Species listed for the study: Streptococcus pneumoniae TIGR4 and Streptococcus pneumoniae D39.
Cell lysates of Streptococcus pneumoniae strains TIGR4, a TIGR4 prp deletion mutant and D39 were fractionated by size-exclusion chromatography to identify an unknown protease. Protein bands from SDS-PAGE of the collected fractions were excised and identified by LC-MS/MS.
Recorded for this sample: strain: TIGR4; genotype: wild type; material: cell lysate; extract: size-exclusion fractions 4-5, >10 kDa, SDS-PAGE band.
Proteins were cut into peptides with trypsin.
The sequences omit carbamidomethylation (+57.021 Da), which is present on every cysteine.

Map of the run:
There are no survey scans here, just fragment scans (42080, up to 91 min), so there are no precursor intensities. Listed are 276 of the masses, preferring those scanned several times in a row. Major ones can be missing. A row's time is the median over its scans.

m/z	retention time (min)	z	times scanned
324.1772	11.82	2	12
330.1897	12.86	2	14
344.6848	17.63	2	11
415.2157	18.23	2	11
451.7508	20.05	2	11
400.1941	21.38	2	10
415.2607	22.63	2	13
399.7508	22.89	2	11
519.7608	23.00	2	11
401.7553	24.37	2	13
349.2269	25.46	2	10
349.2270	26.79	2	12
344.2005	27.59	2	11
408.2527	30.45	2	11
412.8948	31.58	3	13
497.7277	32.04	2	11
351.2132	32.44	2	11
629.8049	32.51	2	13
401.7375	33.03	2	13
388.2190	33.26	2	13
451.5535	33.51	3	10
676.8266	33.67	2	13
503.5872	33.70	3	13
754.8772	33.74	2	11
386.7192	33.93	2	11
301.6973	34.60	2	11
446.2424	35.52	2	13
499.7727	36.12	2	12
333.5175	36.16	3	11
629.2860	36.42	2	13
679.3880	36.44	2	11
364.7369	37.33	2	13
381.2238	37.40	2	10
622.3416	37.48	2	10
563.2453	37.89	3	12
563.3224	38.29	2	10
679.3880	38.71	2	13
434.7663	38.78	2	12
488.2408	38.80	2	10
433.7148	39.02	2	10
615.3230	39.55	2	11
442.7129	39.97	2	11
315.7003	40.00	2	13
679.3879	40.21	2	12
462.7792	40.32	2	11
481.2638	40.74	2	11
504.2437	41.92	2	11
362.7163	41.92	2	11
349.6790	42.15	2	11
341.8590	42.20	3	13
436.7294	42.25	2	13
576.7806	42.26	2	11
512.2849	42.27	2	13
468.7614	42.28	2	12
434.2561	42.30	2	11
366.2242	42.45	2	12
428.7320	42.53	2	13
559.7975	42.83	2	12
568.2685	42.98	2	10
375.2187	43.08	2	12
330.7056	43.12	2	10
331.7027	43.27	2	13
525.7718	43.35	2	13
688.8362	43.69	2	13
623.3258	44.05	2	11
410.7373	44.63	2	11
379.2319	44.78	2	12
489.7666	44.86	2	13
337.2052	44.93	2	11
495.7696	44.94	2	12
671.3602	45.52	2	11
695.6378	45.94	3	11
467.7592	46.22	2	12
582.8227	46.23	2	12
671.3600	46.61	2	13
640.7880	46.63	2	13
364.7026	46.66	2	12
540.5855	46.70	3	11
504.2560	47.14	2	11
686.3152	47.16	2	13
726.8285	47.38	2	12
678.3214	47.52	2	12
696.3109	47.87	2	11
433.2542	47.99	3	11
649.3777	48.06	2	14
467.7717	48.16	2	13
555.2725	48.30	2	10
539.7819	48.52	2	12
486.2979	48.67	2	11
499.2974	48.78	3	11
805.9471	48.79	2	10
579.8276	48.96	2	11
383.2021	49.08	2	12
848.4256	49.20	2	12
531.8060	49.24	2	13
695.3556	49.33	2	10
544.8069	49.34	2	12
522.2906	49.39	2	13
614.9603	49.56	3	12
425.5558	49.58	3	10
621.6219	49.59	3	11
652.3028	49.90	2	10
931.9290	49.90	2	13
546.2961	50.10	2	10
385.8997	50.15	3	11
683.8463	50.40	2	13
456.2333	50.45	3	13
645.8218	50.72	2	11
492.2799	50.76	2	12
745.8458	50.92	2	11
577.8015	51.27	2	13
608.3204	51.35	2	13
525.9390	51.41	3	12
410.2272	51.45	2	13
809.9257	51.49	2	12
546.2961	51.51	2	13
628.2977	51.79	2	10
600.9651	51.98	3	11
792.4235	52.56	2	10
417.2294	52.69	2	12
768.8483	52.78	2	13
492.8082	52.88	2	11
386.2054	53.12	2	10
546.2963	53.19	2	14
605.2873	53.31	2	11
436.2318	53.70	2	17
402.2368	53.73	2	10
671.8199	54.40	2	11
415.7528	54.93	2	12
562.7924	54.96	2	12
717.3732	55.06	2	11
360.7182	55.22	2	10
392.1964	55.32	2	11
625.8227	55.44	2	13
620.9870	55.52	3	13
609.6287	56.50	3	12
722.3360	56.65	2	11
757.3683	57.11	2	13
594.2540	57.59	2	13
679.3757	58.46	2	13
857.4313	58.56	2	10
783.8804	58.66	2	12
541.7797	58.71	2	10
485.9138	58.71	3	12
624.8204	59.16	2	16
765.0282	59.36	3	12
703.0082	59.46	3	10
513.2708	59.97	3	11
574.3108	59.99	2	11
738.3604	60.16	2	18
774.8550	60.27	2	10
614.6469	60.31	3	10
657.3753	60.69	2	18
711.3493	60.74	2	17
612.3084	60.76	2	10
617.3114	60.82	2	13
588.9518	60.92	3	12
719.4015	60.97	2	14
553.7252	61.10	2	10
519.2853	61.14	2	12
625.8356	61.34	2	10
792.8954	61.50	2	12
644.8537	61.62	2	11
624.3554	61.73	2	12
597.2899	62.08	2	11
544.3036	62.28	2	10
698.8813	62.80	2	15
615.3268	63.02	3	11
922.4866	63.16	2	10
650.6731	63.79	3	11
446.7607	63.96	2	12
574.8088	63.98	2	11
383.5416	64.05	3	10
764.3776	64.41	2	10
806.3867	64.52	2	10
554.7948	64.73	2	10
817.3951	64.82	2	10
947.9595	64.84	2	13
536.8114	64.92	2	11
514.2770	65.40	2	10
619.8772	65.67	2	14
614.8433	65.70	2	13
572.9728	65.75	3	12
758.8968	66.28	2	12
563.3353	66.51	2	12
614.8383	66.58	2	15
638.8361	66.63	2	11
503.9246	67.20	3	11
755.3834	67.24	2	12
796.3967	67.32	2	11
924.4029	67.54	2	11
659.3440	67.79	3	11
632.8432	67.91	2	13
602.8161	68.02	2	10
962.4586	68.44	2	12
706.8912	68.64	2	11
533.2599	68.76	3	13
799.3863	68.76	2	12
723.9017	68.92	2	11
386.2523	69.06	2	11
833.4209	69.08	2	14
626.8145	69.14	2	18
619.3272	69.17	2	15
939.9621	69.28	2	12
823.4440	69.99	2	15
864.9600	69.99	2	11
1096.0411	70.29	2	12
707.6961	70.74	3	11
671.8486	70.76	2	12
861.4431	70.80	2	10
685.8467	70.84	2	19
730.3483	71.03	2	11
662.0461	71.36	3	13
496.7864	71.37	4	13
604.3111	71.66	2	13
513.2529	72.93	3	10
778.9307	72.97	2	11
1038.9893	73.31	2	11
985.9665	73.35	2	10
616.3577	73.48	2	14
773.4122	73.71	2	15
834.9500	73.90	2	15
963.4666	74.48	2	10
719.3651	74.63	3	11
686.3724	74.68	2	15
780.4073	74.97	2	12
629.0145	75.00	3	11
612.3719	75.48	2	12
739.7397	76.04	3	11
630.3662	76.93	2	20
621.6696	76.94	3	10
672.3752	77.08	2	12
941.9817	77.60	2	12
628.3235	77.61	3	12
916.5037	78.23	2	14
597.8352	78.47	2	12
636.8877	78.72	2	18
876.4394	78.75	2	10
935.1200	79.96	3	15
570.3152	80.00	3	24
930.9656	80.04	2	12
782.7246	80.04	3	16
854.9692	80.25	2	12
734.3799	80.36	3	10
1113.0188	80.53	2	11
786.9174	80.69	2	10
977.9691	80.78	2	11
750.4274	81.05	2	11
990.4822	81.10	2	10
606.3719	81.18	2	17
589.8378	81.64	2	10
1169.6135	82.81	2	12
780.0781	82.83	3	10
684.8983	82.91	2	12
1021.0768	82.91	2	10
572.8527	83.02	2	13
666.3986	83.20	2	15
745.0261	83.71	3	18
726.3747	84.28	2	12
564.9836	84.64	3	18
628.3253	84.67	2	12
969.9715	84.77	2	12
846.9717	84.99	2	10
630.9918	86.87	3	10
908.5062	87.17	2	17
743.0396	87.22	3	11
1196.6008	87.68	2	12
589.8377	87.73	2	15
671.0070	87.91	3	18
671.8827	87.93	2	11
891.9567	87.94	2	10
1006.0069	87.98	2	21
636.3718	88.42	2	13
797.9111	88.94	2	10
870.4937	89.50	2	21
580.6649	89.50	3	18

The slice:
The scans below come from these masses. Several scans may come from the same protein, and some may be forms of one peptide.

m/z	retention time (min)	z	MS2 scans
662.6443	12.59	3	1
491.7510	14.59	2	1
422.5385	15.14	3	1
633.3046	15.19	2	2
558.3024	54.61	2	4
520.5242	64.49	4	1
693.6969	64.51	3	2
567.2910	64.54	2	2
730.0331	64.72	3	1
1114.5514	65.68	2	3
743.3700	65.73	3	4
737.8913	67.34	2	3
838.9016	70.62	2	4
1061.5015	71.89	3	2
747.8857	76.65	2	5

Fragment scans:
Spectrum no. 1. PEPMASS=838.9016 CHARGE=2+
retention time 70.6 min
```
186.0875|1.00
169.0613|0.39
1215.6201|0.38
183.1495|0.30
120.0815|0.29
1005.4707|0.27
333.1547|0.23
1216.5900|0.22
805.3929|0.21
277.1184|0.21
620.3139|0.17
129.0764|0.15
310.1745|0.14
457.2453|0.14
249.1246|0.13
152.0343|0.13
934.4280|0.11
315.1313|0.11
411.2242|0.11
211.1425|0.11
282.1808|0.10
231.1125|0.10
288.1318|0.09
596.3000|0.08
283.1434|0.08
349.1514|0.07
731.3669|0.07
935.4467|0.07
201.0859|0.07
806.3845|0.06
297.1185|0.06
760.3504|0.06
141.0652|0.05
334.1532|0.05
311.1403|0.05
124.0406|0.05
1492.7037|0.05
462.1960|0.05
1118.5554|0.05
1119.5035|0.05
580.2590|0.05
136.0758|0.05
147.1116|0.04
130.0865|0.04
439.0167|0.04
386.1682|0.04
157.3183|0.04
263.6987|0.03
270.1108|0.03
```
Interpretation: GQFEPIAEGQYFYK, 99%
Source protein: Serine protease, subtilase family (SP_0641, A0A0H2UP55)
What each peak is:
147.1116: y1
310.1745: y2
457.2453: y3
620.3139: y4
805.3929: y6
934.4280: y7
1005.4707: y8
1118.5554: y9
1215.6201: y10
186.0875: b2
333.1547: b3
462.1960: b4
130.0865: y1-NH3
169.0613: b2-NH3
183.1495: int PI-CO
201.0859: int AE
211.1425: int PI
249.1246: int FE-CO
277.1184: int FE
282.1808: int PIA
283.1434: int YF-CO
297.1185: int EGQ-H2O
311.1403: int YF
315.1313: int EGQ
349.1514: int GQY
386.1682: int AEGQ
411.2242: int EPIA
120.0815: Imm-F
136.0758: Imm-Y

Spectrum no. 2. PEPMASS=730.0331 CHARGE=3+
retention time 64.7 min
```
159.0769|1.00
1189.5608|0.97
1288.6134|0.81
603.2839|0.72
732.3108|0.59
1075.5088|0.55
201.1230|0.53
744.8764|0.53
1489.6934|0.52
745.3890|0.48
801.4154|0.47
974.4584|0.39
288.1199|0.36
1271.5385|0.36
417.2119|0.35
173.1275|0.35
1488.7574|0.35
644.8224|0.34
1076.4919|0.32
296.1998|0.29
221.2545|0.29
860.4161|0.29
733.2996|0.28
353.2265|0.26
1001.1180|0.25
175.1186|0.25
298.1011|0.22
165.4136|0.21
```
Interpretation: SAEEGLISIVNTNKEGENQR, 99%
Source protein: Serine protease, subtilase family (SP_0641, A0A0H2UP55)
What each peak is:
175.1186: y1
603.2839: y5
860.4161: y7
974.4584: y8
1075.5088: y9
1189.5608: y10
1288.6134: y11
644.8224: y11 2+
1488.7574: y13
744.8764: y13 2+
801.4154: y14 2+
159.0769: b2
288.1199: b3
173.1275: int IS-CO
201.1230: int IS

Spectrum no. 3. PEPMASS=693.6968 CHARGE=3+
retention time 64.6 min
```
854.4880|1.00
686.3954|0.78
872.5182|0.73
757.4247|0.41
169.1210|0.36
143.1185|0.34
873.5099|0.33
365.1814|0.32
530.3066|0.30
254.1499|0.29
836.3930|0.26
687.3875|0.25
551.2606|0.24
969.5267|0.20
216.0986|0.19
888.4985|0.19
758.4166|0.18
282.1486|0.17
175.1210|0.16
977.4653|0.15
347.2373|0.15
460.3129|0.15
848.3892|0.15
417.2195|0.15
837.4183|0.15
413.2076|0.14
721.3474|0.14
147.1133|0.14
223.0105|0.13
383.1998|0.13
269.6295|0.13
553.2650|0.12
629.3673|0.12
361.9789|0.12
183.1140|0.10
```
Interpretation: GIGGEHGIDKFNPAGVIQNR, 90%
Source protein: Serine protease, subtilase family (SP_0641, A0A0H2UP55)
What each peak is:
175.1210: y1
417.2195: y3
530.3066: y4
629.3673: y5
686.3954: y6
757.4247: y7
854.4880: y8
551.2606: b6
836.3930: b9
143.1185: a2

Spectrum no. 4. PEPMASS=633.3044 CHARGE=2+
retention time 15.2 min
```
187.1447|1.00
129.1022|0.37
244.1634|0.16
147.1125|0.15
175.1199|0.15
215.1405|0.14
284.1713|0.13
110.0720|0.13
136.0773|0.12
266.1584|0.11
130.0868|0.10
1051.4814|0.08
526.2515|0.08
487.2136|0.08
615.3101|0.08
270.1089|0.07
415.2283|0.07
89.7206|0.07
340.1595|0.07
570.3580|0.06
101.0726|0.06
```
Interpretation: TLGGYDDDGKPK, 90%
Source protein: Serine protease, subtilase family (SP_0641, A0A0H2UP55)
What each peak is:
147.1125: y1
244.1634: y2
1051.4814: y10
215.1405: b2
129.1022: y1-H2O
130.0868: y1-NH3
187.1447: a2
136.0773: Imm-Y

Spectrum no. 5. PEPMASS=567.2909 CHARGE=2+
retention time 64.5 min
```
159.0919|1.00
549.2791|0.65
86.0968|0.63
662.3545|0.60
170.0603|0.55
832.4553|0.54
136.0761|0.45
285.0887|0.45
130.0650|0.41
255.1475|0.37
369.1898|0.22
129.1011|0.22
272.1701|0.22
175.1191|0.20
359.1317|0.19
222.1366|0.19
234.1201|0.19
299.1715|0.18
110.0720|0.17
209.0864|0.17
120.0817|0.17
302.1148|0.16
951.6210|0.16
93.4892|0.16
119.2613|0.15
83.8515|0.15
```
Interpretation: WDGLIYNPR, 99%
Source protein: Serine protease, subtilase family (SP_0641, A0A0H2UP55)
What each peak is:
175.1191: y1
272.1701: y2
549.2791: y4
662.3545: y5
832.4553: y7
302.1148: b2
359.1317: b3
255.1475: y2-NH3
369.1898: y3-NH3
86.0968: Imm-L/I
136.0761: Imm-Y
159.0919: Imm-W

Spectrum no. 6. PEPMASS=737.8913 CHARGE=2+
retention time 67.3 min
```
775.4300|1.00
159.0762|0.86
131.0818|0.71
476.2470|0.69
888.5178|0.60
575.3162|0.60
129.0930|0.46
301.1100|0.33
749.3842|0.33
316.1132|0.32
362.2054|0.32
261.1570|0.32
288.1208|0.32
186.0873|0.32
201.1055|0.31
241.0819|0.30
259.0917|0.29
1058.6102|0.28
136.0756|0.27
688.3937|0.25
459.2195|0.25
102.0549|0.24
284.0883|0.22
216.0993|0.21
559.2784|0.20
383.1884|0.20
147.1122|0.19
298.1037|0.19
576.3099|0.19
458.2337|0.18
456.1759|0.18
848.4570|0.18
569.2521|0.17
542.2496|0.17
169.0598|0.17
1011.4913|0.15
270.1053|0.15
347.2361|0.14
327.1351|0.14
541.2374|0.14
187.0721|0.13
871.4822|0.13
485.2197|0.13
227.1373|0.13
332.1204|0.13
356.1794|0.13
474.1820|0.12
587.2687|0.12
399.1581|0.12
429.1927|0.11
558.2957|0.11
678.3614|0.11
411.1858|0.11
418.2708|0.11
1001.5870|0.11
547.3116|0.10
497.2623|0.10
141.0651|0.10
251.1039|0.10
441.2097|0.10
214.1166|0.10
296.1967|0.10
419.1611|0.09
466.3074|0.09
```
Relative to scan 2, the neutral mass is about 713.31 Da lighter. The peaks in common include scan 2's b2 and b3. Shifted by that mass: that scan's y7 to 147.1122 (y1 here), y8 to 261.1570 (y2 here), y9 to 362.2054 (y3 here), y10 to 476.2470 (y4 here), y11 to 575.3162 (y5 here).
Interpretation: SAEEGLISIVNTNK, 99%
Source protein: Serine protease, subtilase family (SP_0641, A0A0H2UP55)
What each peak is:
147.1122: y1
261.1570: y2
362.2054: y3
476.2470: y4
575.3162: y5
688.3937: y6
775.4300: y7
888.5178: y8
1001.5870: y9
1058.6102: y10
159.0762: b2
288.1208: b3
474.1820: b5
587.2687: b6
458.2337: y4-H2O
459.2195: y4-NH3
558.2957: y5-NH3
871.4822: y8-NH3
141.0651: b2-H2O
270.1053: b3-H2O
399.1581: b4-H2O
456.1759: b5-H2O
569.2521: b6-H2O
131.0818: a2
169.0598: int EG-H2O
187.0721: int EG
214.1166: int VN
216.0993: int NT
241.0819: int EE-H2O
259.0917: int EE
298.1037: int EEG-H2O
316.1132: int EEG
102.0549: Imm-E

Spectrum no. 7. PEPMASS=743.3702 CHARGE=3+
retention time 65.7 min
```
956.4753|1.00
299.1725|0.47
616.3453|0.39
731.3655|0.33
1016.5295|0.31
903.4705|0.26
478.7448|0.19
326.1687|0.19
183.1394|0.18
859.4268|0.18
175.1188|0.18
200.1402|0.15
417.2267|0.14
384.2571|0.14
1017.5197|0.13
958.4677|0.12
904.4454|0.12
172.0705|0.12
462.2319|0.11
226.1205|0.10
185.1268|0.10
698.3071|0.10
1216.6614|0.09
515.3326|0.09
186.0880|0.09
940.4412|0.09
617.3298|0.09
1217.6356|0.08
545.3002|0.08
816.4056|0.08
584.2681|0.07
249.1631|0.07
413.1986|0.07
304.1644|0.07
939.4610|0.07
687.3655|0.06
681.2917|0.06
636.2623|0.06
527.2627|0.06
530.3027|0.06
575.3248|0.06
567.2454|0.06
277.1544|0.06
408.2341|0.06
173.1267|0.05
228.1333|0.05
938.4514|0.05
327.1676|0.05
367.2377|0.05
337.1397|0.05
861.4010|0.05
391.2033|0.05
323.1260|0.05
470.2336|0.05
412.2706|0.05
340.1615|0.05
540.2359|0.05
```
Interpretation: IANIYPLDSNGNPQDAQLER, 99%
Source protein: Serine protease, subtilase family (SP_0641, A0A0H2UP55)
What each peak is:
175.1188: y1
304.1644: y2
545.3002: y4
616.3453: y5
731.3655: y6
859.4268: y7
956.4753: y8
478.7448: y8 2+
185.1268: b2
299.1725: b3
575.3248: b5
938.4514: y8-H2O
939.4610: y8-NH3
470.2336: y8-NH3 2+
172.0705: int NG
186.0880: int AN
200.1402: int NI-CO
226.1205: int PQ
228.1333: int NI
277.1544: int IY
326.1687: int PLD
340.1615: int NPQ
462.2319: int ANIY
584.2681: int PLDSNG

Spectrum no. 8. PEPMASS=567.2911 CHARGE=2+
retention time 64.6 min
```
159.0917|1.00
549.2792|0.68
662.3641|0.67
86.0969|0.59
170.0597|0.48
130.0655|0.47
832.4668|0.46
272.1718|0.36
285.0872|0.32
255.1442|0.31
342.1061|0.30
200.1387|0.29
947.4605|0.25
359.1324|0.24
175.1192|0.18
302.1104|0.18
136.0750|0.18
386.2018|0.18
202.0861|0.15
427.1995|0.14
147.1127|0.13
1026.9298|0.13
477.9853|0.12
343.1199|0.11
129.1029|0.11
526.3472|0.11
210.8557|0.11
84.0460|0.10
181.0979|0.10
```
The same precursor as scan 5 and at about the same time. Recurring here: that scan's b2, b3, y1, y2, y4, y5 and y7.
Interpretation: WDGLIYNPR, 99%
Source protein: Serine protease, subtilase family (SP_0641, A0A0H2UP55)
What each peak is:
175.1192: y1
272.1718: y2
549.2792: y4
662.3641: y5
832.4668: y7
302.1104: b2
359.1324: b3
255.1442: y2-NH3
86.0969: Imm-L/I
136.0750: Imm-Y
159.0917: Imm-W

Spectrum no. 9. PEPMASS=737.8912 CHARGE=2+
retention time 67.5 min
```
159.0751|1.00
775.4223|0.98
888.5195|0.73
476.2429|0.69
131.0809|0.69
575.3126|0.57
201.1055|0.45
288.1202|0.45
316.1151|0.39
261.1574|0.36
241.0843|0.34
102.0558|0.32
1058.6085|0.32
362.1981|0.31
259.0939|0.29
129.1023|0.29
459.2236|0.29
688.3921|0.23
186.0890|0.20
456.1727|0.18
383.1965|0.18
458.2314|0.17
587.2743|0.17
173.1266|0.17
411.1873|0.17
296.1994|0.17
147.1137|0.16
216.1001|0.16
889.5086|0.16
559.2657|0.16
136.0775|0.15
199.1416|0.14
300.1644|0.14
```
Same precursor as scan 6 and at about the same time. Recurring here: scan 6's y2, y3, y4, y5, y6, y7, y8 and y10.
Interpretation: SAEEGLISIVNTNK, 99%
Source protein: Serine protease, subtilase family (SP_0641, A0A0H2UP55)
What each peak is:
147.1137: y1
261.1574: y2
362.1981: y3
476.2429: y4
575.3126: y5
688.3921: y6
775.4223: y7
888.5195: y8
1058.6085: y10
159.0751: b2
288.1202: b3
587.2743: b6
129.1023: y1-H2O
458.2314: y4-H2O
459.2236: y4-NH3
456.1727: b5-H2O
131.0809: a2
559.2657: a6
102.0558: Imm-E

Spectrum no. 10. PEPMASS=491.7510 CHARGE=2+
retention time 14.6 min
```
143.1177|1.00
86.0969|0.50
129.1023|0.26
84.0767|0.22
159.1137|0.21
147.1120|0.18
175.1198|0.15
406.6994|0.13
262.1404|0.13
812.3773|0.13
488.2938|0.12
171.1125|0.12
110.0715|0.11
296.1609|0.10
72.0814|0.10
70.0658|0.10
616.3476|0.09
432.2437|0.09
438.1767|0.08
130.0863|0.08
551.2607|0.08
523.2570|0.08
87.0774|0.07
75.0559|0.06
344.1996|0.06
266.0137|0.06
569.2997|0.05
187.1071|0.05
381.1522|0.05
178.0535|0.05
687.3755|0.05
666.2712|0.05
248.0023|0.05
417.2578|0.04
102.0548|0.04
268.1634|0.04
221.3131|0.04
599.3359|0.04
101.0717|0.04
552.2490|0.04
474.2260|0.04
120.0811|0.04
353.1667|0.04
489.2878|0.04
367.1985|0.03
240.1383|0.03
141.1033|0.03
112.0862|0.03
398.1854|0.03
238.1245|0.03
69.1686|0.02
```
Interpretation: GIGGEHGIDK, 99%
Source protein: Serine protease, subtilase family (SP_0641, A0A0H2UP55)
What each peak is:
147.1120: y1
262.1404: y2
432.2437: y4
569.2997: y5
812.3773: y8
406.6994: y8 2+
171.1125: b2
551.2607: b6
129.1023: y1-H2O
130.0863: y1-NH3
398.1854: y8-NH3 2+
143.1177: a2
523.2570: a6
381.1522: int GGEH
86.0969: Imm-L/I
102.0548: Imm-E
110.0715: Imm-H

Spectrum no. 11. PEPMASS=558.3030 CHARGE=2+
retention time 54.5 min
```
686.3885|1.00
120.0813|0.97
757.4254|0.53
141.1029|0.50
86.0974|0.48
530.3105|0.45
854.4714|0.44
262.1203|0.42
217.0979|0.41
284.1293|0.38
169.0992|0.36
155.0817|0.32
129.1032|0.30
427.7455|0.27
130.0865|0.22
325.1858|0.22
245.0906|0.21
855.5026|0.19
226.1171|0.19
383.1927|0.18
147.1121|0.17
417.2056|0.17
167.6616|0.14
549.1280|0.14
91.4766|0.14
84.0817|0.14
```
Against scan 3, the neutral mass is about 963.48 Da lighter. The peaks in common include scan 3's y4, y6, y7 and y8.
Interpretation: FNPAGVIQNR, 90%
Source protein: Serine protease, subtilase family (SP_0641, A0A0H2UP55)
What each peak is:
530.3105: y4
686.3885: y6
757.4254: y7
854.4714: y8
427.7455: y8 2+
262.1203: b2
245.0906: b2-NH3
226.1171: int PAG
325.1858: int PAGV
86.0974: Imm-L/I
120.0813: Imm-F

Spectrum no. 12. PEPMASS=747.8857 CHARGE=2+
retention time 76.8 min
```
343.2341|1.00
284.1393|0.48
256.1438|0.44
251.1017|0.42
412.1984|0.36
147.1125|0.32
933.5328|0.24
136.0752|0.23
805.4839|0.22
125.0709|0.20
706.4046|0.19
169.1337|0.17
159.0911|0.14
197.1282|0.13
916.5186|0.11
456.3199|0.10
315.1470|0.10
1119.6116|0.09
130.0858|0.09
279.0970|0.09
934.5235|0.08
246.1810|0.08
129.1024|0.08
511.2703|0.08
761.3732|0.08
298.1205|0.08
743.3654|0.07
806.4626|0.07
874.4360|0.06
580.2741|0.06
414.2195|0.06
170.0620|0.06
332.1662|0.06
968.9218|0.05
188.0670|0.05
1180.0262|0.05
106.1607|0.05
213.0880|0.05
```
Interpretation: DYPWQVSYIPVK, 99%
Source protein: Serine protease, subtilase family (SP_0641, A0A0H2UP55)
What each peak is:
147.1125: y1
246.1810: y2
343.2341: y3
456.3199: y4
706.4046: y6
805.4839: y7
933.5328: y8
1119.6116: y9
279.0970: b2
129.1024: y1-H2O
130.0858: y1-NH3
916.5186: y8-NH3
251.1017: a2
169.1337: int PV-CO
197.1282: int PV
256.1438: int PW-CO
284.1393: int PW
315.1470: int WQ
412.1984: int PWQ
136.0752: Imm-Y
159.0911: Imm-W

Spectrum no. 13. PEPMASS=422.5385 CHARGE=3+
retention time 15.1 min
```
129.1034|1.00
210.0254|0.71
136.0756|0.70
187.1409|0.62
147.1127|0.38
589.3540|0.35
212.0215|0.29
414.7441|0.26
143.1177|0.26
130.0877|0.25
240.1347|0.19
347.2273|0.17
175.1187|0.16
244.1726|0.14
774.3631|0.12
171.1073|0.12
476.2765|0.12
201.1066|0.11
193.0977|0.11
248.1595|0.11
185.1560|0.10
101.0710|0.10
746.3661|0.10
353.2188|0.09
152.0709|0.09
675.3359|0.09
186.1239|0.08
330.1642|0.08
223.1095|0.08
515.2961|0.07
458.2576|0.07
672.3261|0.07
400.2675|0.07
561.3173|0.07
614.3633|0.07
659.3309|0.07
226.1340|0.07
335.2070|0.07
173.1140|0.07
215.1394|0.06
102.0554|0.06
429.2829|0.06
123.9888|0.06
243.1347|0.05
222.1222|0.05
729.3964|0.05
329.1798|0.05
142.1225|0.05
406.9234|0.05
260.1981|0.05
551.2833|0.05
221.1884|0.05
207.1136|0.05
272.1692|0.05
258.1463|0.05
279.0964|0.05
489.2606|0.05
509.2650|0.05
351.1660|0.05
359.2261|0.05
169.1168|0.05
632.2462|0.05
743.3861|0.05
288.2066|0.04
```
Interpretation: TLGGYDDDGKPK, 98%
Source protein: Serine protease, subtilase family (SP_0641, A0A0H2UP55)
What each peak is:
147.1127: y1
429.2829: y4
659.3309: y6
774.3631: y7
215.1394: b2
329.1798: b4
129.1034: y1-H2O
130.0877: y1-NH3
187.1409: a2
136.0756: Imm-Y

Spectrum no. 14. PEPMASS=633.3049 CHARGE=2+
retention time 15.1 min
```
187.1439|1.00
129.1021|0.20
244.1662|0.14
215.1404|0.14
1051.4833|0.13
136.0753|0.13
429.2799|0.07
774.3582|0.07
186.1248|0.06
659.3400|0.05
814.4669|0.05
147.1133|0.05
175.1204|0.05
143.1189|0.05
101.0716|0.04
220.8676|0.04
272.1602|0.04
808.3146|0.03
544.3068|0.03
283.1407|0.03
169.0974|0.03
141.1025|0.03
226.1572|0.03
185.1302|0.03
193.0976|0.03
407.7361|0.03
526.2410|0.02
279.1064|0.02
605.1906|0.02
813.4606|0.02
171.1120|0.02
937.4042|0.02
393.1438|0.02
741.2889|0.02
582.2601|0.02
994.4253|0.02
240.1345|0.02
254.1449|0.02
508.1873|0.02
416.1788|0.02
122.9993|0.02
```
Same precursor as scan 4 and at about the same time. Shared peaks include scan 4's b2, y1, y2 and y10.
Interpretation: TLGGYDDDGKPK, 99%
Source protein: Serine protease, subtilase family (SP_0641, A0A0H2UP55)
What each peak is:
147.1133: y1
244.1662: y2
429.2799: y4
544.3068: y5
659.3400: y6
774.3582: y7
1051.4833: y10
526.2410: y10 2+
215.1404: b2
272.1602: b3
129.1021: y1-H2O
226.1572: y2-H2O
254.1449: b3-H2O
187.1439: a2
143.1189: int LG-CO
171.1120: int LG
186.1248: int GK
393.1438: int GGYD
416.1788: int DDGK
136.0753: Imm-Y

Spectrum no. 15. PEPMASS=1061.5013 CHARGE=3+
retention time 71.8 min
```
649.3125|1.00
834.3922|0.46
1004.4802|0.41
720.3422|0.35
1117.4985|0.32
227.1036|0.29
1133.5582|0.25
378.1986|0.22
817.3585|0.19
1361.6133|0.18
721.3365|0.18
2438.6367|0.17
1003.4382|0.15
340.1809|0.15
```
Interpretation: DKNTTSLDQNPELFAFNNEGINAPSSSGSK, 60%
Source protein: Serine protease, subtilase family (SP_0641, A0A0H2UP55), if the peptide is right
What each peak is:
378.1986: y4
649.3125: y7
720.3422: y8
834.3922: y9
1133.5582: y12
1361.6133: y14
1117.4985: b10
817.3585: y9-NH3
227.1036: b2-NH3

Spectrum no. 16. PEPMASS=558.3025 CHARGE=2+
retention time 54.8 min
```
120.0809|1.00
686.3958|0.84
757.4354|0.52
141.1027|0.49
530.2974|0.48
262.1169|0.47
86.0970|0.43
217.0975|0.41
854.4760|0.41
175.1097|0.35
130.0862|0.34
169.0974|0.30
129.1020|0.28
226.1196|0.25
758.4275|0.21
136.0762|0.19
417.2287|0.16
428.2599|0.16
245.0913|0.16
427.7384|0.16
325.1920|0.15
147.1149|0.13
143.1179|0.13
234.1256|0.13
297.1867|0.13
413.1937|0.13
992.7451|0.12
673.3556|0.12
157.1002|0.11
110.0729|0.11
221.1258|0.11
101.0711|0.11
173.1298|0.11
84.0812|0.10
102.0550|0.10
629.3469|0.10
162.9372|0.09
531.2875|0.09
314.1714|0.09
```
The same precursor as scan 11 and at about the same time. The peaks in common include scan 11's b2, y4, y6, y7, y8 and y8 2+.
Interpretation: FNPAGVIQNR, 99%
Source protein: Serine protease, subtilase family (SP_0641, A0A0H2UP55)
What each peak is:
417.2287: y3
530.2974: y4
686.3958: y6
757.4354: y7
854.4760: y8
427.7384: y8 2+
262.1169: b2
245.0913: b2-NH3
234.1256: a2
141.1027: int PA-CO
169.0974: int PA
86.0970: Imm-L/I
101.0711: Imm-Q
120.0809: Imm-F

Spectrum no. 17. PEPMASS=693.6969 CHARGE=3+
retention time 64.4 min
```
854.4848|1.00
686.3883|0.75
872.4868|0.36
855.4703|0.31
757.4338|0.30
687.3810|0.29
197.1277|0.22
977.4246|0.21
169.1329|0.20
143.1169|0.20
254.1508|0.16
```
Same precursor as scan 3 and at about the same time. Recurring here: that scan's y6, y7 and y8.
Interpretation: GIGGEHGIDKFNPAGVIQNR, 60%
Source protein: Serine protease, subtilase family (SP_0641, A0A0H2UP55), if the peptide is right
What each peak is:
686.3883: y6
757.4338: y7
854.4848: y8
143.1169: a2

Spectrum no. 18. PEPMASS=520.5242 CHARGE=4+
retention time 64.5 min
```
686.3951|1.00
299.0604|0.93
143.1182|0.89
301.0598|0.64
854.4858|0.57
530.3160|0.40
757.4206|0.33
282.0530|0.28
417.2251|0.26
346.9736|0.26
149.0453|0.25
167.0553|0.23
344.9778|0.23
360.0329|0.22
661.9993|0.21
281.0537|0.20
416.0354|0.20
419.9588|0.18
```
Same neutral mass as scan 3, at another charge and at about the same time. Shared peaks include that scan's y3, y6, y7 and y8.
Interpretation: GIGGEHGIDKFNPAGVIQNR, 60%
Source protein: Serine protease, subtilase family (SP_0641, A0A0H2UP55), if the peptide is right
What each peak is:
417.2251: y3
686.3951: y6
757.4206: y7
854.4858: y8
143.1182: a2

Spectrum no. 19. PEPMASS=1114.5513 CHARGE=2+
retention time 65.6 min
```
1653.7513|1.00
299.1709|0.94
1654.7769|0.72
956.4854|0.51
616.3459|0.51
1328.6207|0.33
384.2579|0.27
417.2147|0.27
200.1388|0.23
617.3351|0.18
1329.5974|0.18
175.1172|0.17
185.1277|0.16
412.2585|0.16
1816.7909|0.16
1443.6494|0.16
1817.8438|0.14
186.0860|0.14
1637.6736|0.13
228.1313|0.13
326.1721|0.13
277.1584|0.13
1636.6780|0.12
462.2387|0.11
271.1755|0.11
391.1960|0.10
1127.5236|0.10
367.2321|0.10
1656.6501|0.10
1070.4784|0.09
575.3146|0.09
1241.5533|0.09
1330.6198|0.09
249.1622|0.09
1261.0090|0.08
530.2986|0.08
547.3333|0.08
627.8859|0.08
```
The same neutral mass as scan 7, at another charge and at about the same time. The peaks in common include scan 7's b2, b3, b5, y1, y5 and y8.
Interpretation: IANIYPLDSNGNPQDAQLER, 99%
Source protein: Serine protease, subtilase family (SP_0641, A0A0H2UP55)
What each peak is:
175.1172: y1
616.3459: y5
956.4854: y8
1127.5236: y10
1328.6207: y12
1443.6494: y13
1653.7513: y15
185.1277: b2
299.1709: b3
412.2585: b4
575.3146: b5
271.1755: a3
384.2579: a4
186.0860: int AN
326.1721: int PLD
391.1960: int NIY

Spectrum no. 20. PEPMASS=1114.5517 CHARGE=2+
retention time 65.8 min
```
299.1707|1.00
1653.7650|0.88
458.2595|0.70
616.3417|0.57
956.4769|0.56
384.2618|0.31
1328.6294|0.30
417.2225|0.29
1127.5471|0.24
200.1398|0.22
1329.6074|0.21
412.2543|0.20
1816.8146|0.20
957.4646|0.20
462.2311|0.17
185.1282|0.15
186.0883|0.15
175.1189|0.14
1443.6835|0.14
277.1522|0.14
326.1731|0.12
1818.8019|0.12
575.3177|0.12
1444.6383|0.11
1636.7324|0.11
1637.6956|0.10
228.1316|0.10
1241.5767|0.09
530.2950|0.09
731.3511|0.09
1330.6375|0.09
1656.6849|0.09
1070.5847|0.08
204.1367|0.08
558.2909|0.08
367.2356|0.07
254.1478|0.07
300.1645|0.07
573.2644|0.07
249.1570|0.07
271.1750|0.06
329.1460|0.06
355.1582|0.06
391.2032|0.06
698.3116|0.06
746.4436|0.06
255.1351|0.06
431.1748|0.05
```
Same neutral mass as scan 7, at another charge and at about the same time. Recurring here: that scan's b2, b3, b5, y1, y5 and y8.
Interpretation: IANIYPLDSNGNPQDAQLER, 99%
Source protein: Serine protease, subtilase family (SP_0641, A0A0H2UP55)
What each peak is:
175.1189: y1
616.3417: y5
956.4769: y8
1127.5471: y10
1241.5767: y11
1328.6294: y12
1653.7650: y15
185.1282: b2
299.1707: b3
412.2543: b4
575.3177: b5
1636.7324: y15-NH3
558.2909: b5-NH3
271.1750: a3
384.2618: a4
186.0883: int AN
200.1398: int NI-CO
228.1316: int NI
249.1570: int IY-CO
277.1522: int IY
326.1731: int PLD
462.2311: int ANIY

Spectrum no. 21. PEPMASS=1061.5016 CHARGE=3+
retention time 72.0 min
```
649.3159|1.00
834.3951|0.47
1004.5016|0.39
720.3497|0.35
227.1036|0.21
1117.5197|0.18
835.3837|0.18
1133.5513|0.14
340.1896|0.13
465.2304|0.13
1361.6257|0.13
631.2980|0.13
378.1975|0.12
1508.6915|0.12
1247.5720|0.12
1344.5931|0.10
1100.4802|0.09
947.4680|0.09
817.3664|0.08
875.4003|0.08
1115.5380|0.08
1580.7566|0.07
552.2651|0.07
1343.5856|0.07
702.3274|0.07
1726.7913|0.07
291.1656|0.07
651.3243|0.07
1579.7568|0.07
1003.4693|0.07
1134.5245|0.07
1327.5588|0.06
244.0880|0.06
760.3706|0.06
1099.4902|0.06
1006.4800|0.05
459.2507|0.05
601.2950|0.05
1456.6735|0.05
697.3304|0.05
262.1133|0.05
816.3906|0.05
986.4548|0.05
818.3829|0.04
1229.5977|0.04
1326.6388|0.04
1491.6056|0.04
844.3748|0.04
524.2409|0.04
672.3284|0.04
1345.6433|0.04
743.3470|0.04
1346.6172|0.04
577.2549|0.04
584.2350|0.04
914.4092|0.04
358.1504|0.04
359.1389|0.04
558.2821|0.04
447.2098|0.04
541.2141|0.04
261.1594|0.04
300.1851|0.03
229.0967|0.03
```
Interpretation: DKNTTSLDQNPELFAFNNEGINAPSSSGSK, 99%
Source protein: Serine protease, subtilase family (SP_0641, A0A0H2UP55)
What each peak is:
291.1656: y3
378.1975: y4
465.2304: y5
552.2651: y6
649.3159: y7
720.3497: y8
834.3951: y9
947.4680: y10
1004.5016: y11
1133.5513: y12
1247.5720: y13
1361.6257: y14
1508.6915: y15
1579.7568: y16
1726.7913: y17
760.3706: b7
875.4003: b8
1003.4693: b9
1117.5197: b10
1343.5856: b12
1456.6735: b13
631.2980: y7-H2O
816.3906: y9-H2O
817.3664: y9-NH3
1115.5380: y12-H2O
1229.5977: y13-H2O
1344.5931: y14-NH3
227.1036: b2-NH3
743.3470: b7-NH3
986.4548: b9-NH3
1099.4902: b10-H2O
1100.4802: b10-NH3
261.1594: int LF
1580.7566: y16 13C

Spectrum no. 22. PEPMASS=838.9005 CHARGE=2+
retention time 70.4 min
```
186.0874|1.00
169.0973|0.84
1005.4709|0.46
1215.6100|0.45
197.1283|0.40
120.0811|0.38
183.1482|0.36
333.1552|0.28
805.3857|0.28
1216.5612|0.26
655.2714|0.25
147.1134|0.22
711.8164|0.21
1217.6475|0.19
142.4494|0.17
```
Same precursor as scan 1 and at about the same time. Shared peaks include scan 1's b2, b3, y1, y6, y8 and y10.
Interpretation: GQFEPIAEGQYFYK, 90%
Source protein: Serine protease, subtilase family (SP_0641, A0A0H2UP55)
What each peak is:
147.1134: y1
805.3857: y6
1005.4709: y8
1215.6100: y10
186.0874: b2
333.1552: b3
120.0811: Imm-F

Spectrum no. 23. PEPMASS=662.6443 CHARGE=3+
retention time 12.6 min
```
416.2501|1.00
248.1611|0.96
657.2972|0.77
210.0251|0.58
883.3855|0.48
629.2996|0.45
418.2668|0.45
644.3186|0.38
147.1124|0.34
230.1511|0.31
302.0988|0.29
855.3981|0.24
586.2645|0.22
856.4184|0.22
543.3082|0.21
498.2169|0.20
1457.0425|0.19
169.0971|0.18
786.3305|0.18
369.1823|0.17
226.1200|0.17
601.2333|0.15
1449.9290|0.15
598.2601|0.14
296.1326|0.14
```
Interpretation: GREENAPESKDNQDPATK, 90%
Source protein: Serine protease, subtilase family (SP_0641, A0A0H2UP55)
What each peak is:
147.1124: y1
248.1611: y2
416.2501: y4
586.2645: b5
657.2972: b6
883.3855: b8
230.1511: y2-H2O
598.2601: b11-H2O 2+
629.2996: a6
855.3981: a8
169.0971: int AP

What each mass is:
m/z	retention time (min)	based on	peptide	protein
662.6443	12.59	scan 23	GREENAPESKDNQDPATK	Serine protease, subtilase family (A0A0H2UP55)
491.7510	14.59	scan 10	GIGGEHGIDK	Serine protease, subtilase family (A0A0H2UP55)
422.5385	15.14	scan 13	TLGGYDDDGKPK	Serine protease, subtilase family (A0A0H2UP55)
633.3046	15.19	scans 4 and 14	TLGGYDDDGKPK	Serine protease, subtilase family (A0A0H2UP55)
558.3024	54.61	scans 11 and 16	FNPAGVIQNR	Serine protease, subtilase family (A0A0H2UP55)
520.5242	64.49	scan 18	GIGGEHGIDKFNPAGVIQNR (uncertain)	Serine protease, subtilase family (A0A0H2UP55), if the peptide is right
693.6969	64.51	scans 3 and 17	GIGGEHGIDKFNPAGVIQNR	Serine protease, subtilase family (A0A0H2UP55)
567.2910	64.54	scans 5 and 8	WDGLIYNPR	Serine protease, subtilase family (A0A0H2UP55)
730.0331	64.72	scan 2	SAEEGLISIVNTNKEGENQR	Serine protease, subtilase family (A0A0H2UP55)
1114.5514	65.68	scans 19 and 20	IANIYPLDSNGNPQDAQLER	Serine protease, subtilase family (A0A0H2UP55)
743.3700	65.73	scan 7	IANIYPLDSNGNPQDAQLER	Serine protease, subtilase family (A0A0H2UP55)
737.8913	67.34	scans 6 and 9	SAEEGLISIVNTNK	Serine protease, subtilase family (A0A0H2UP55)
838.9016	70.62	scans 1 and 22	GQFEPIAEGQYFYK	Serine protease, subtilase family (A0A0H2UP55)
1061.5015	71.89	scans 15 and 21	DKNTTSLDQNPELFAFNNEGINAPSSSGSK	Serine protease, subtilase family (A0A0H2UP55)
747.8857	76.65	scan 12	DYPWQVSYIPVK	Serine protease, subtilase family (A0A0H2UP55)

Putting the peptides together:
- Scans 1, 2, 3, 4, 5, 6, 7, 8, 9, 10, 11, 12, 13, 14, 16, 19, 20, 21, 22 and 23: 12 peptides of Serine protease, subtilase family (SP_0641, A0A0H2UP55). These scans cover residues 959-970, 978-997, 999-1048, 1059-1078, 1116-1142, 1145-1158 and 1166-1177 of its 2140 residues. Scans 15, 17 and 18 may belong here too.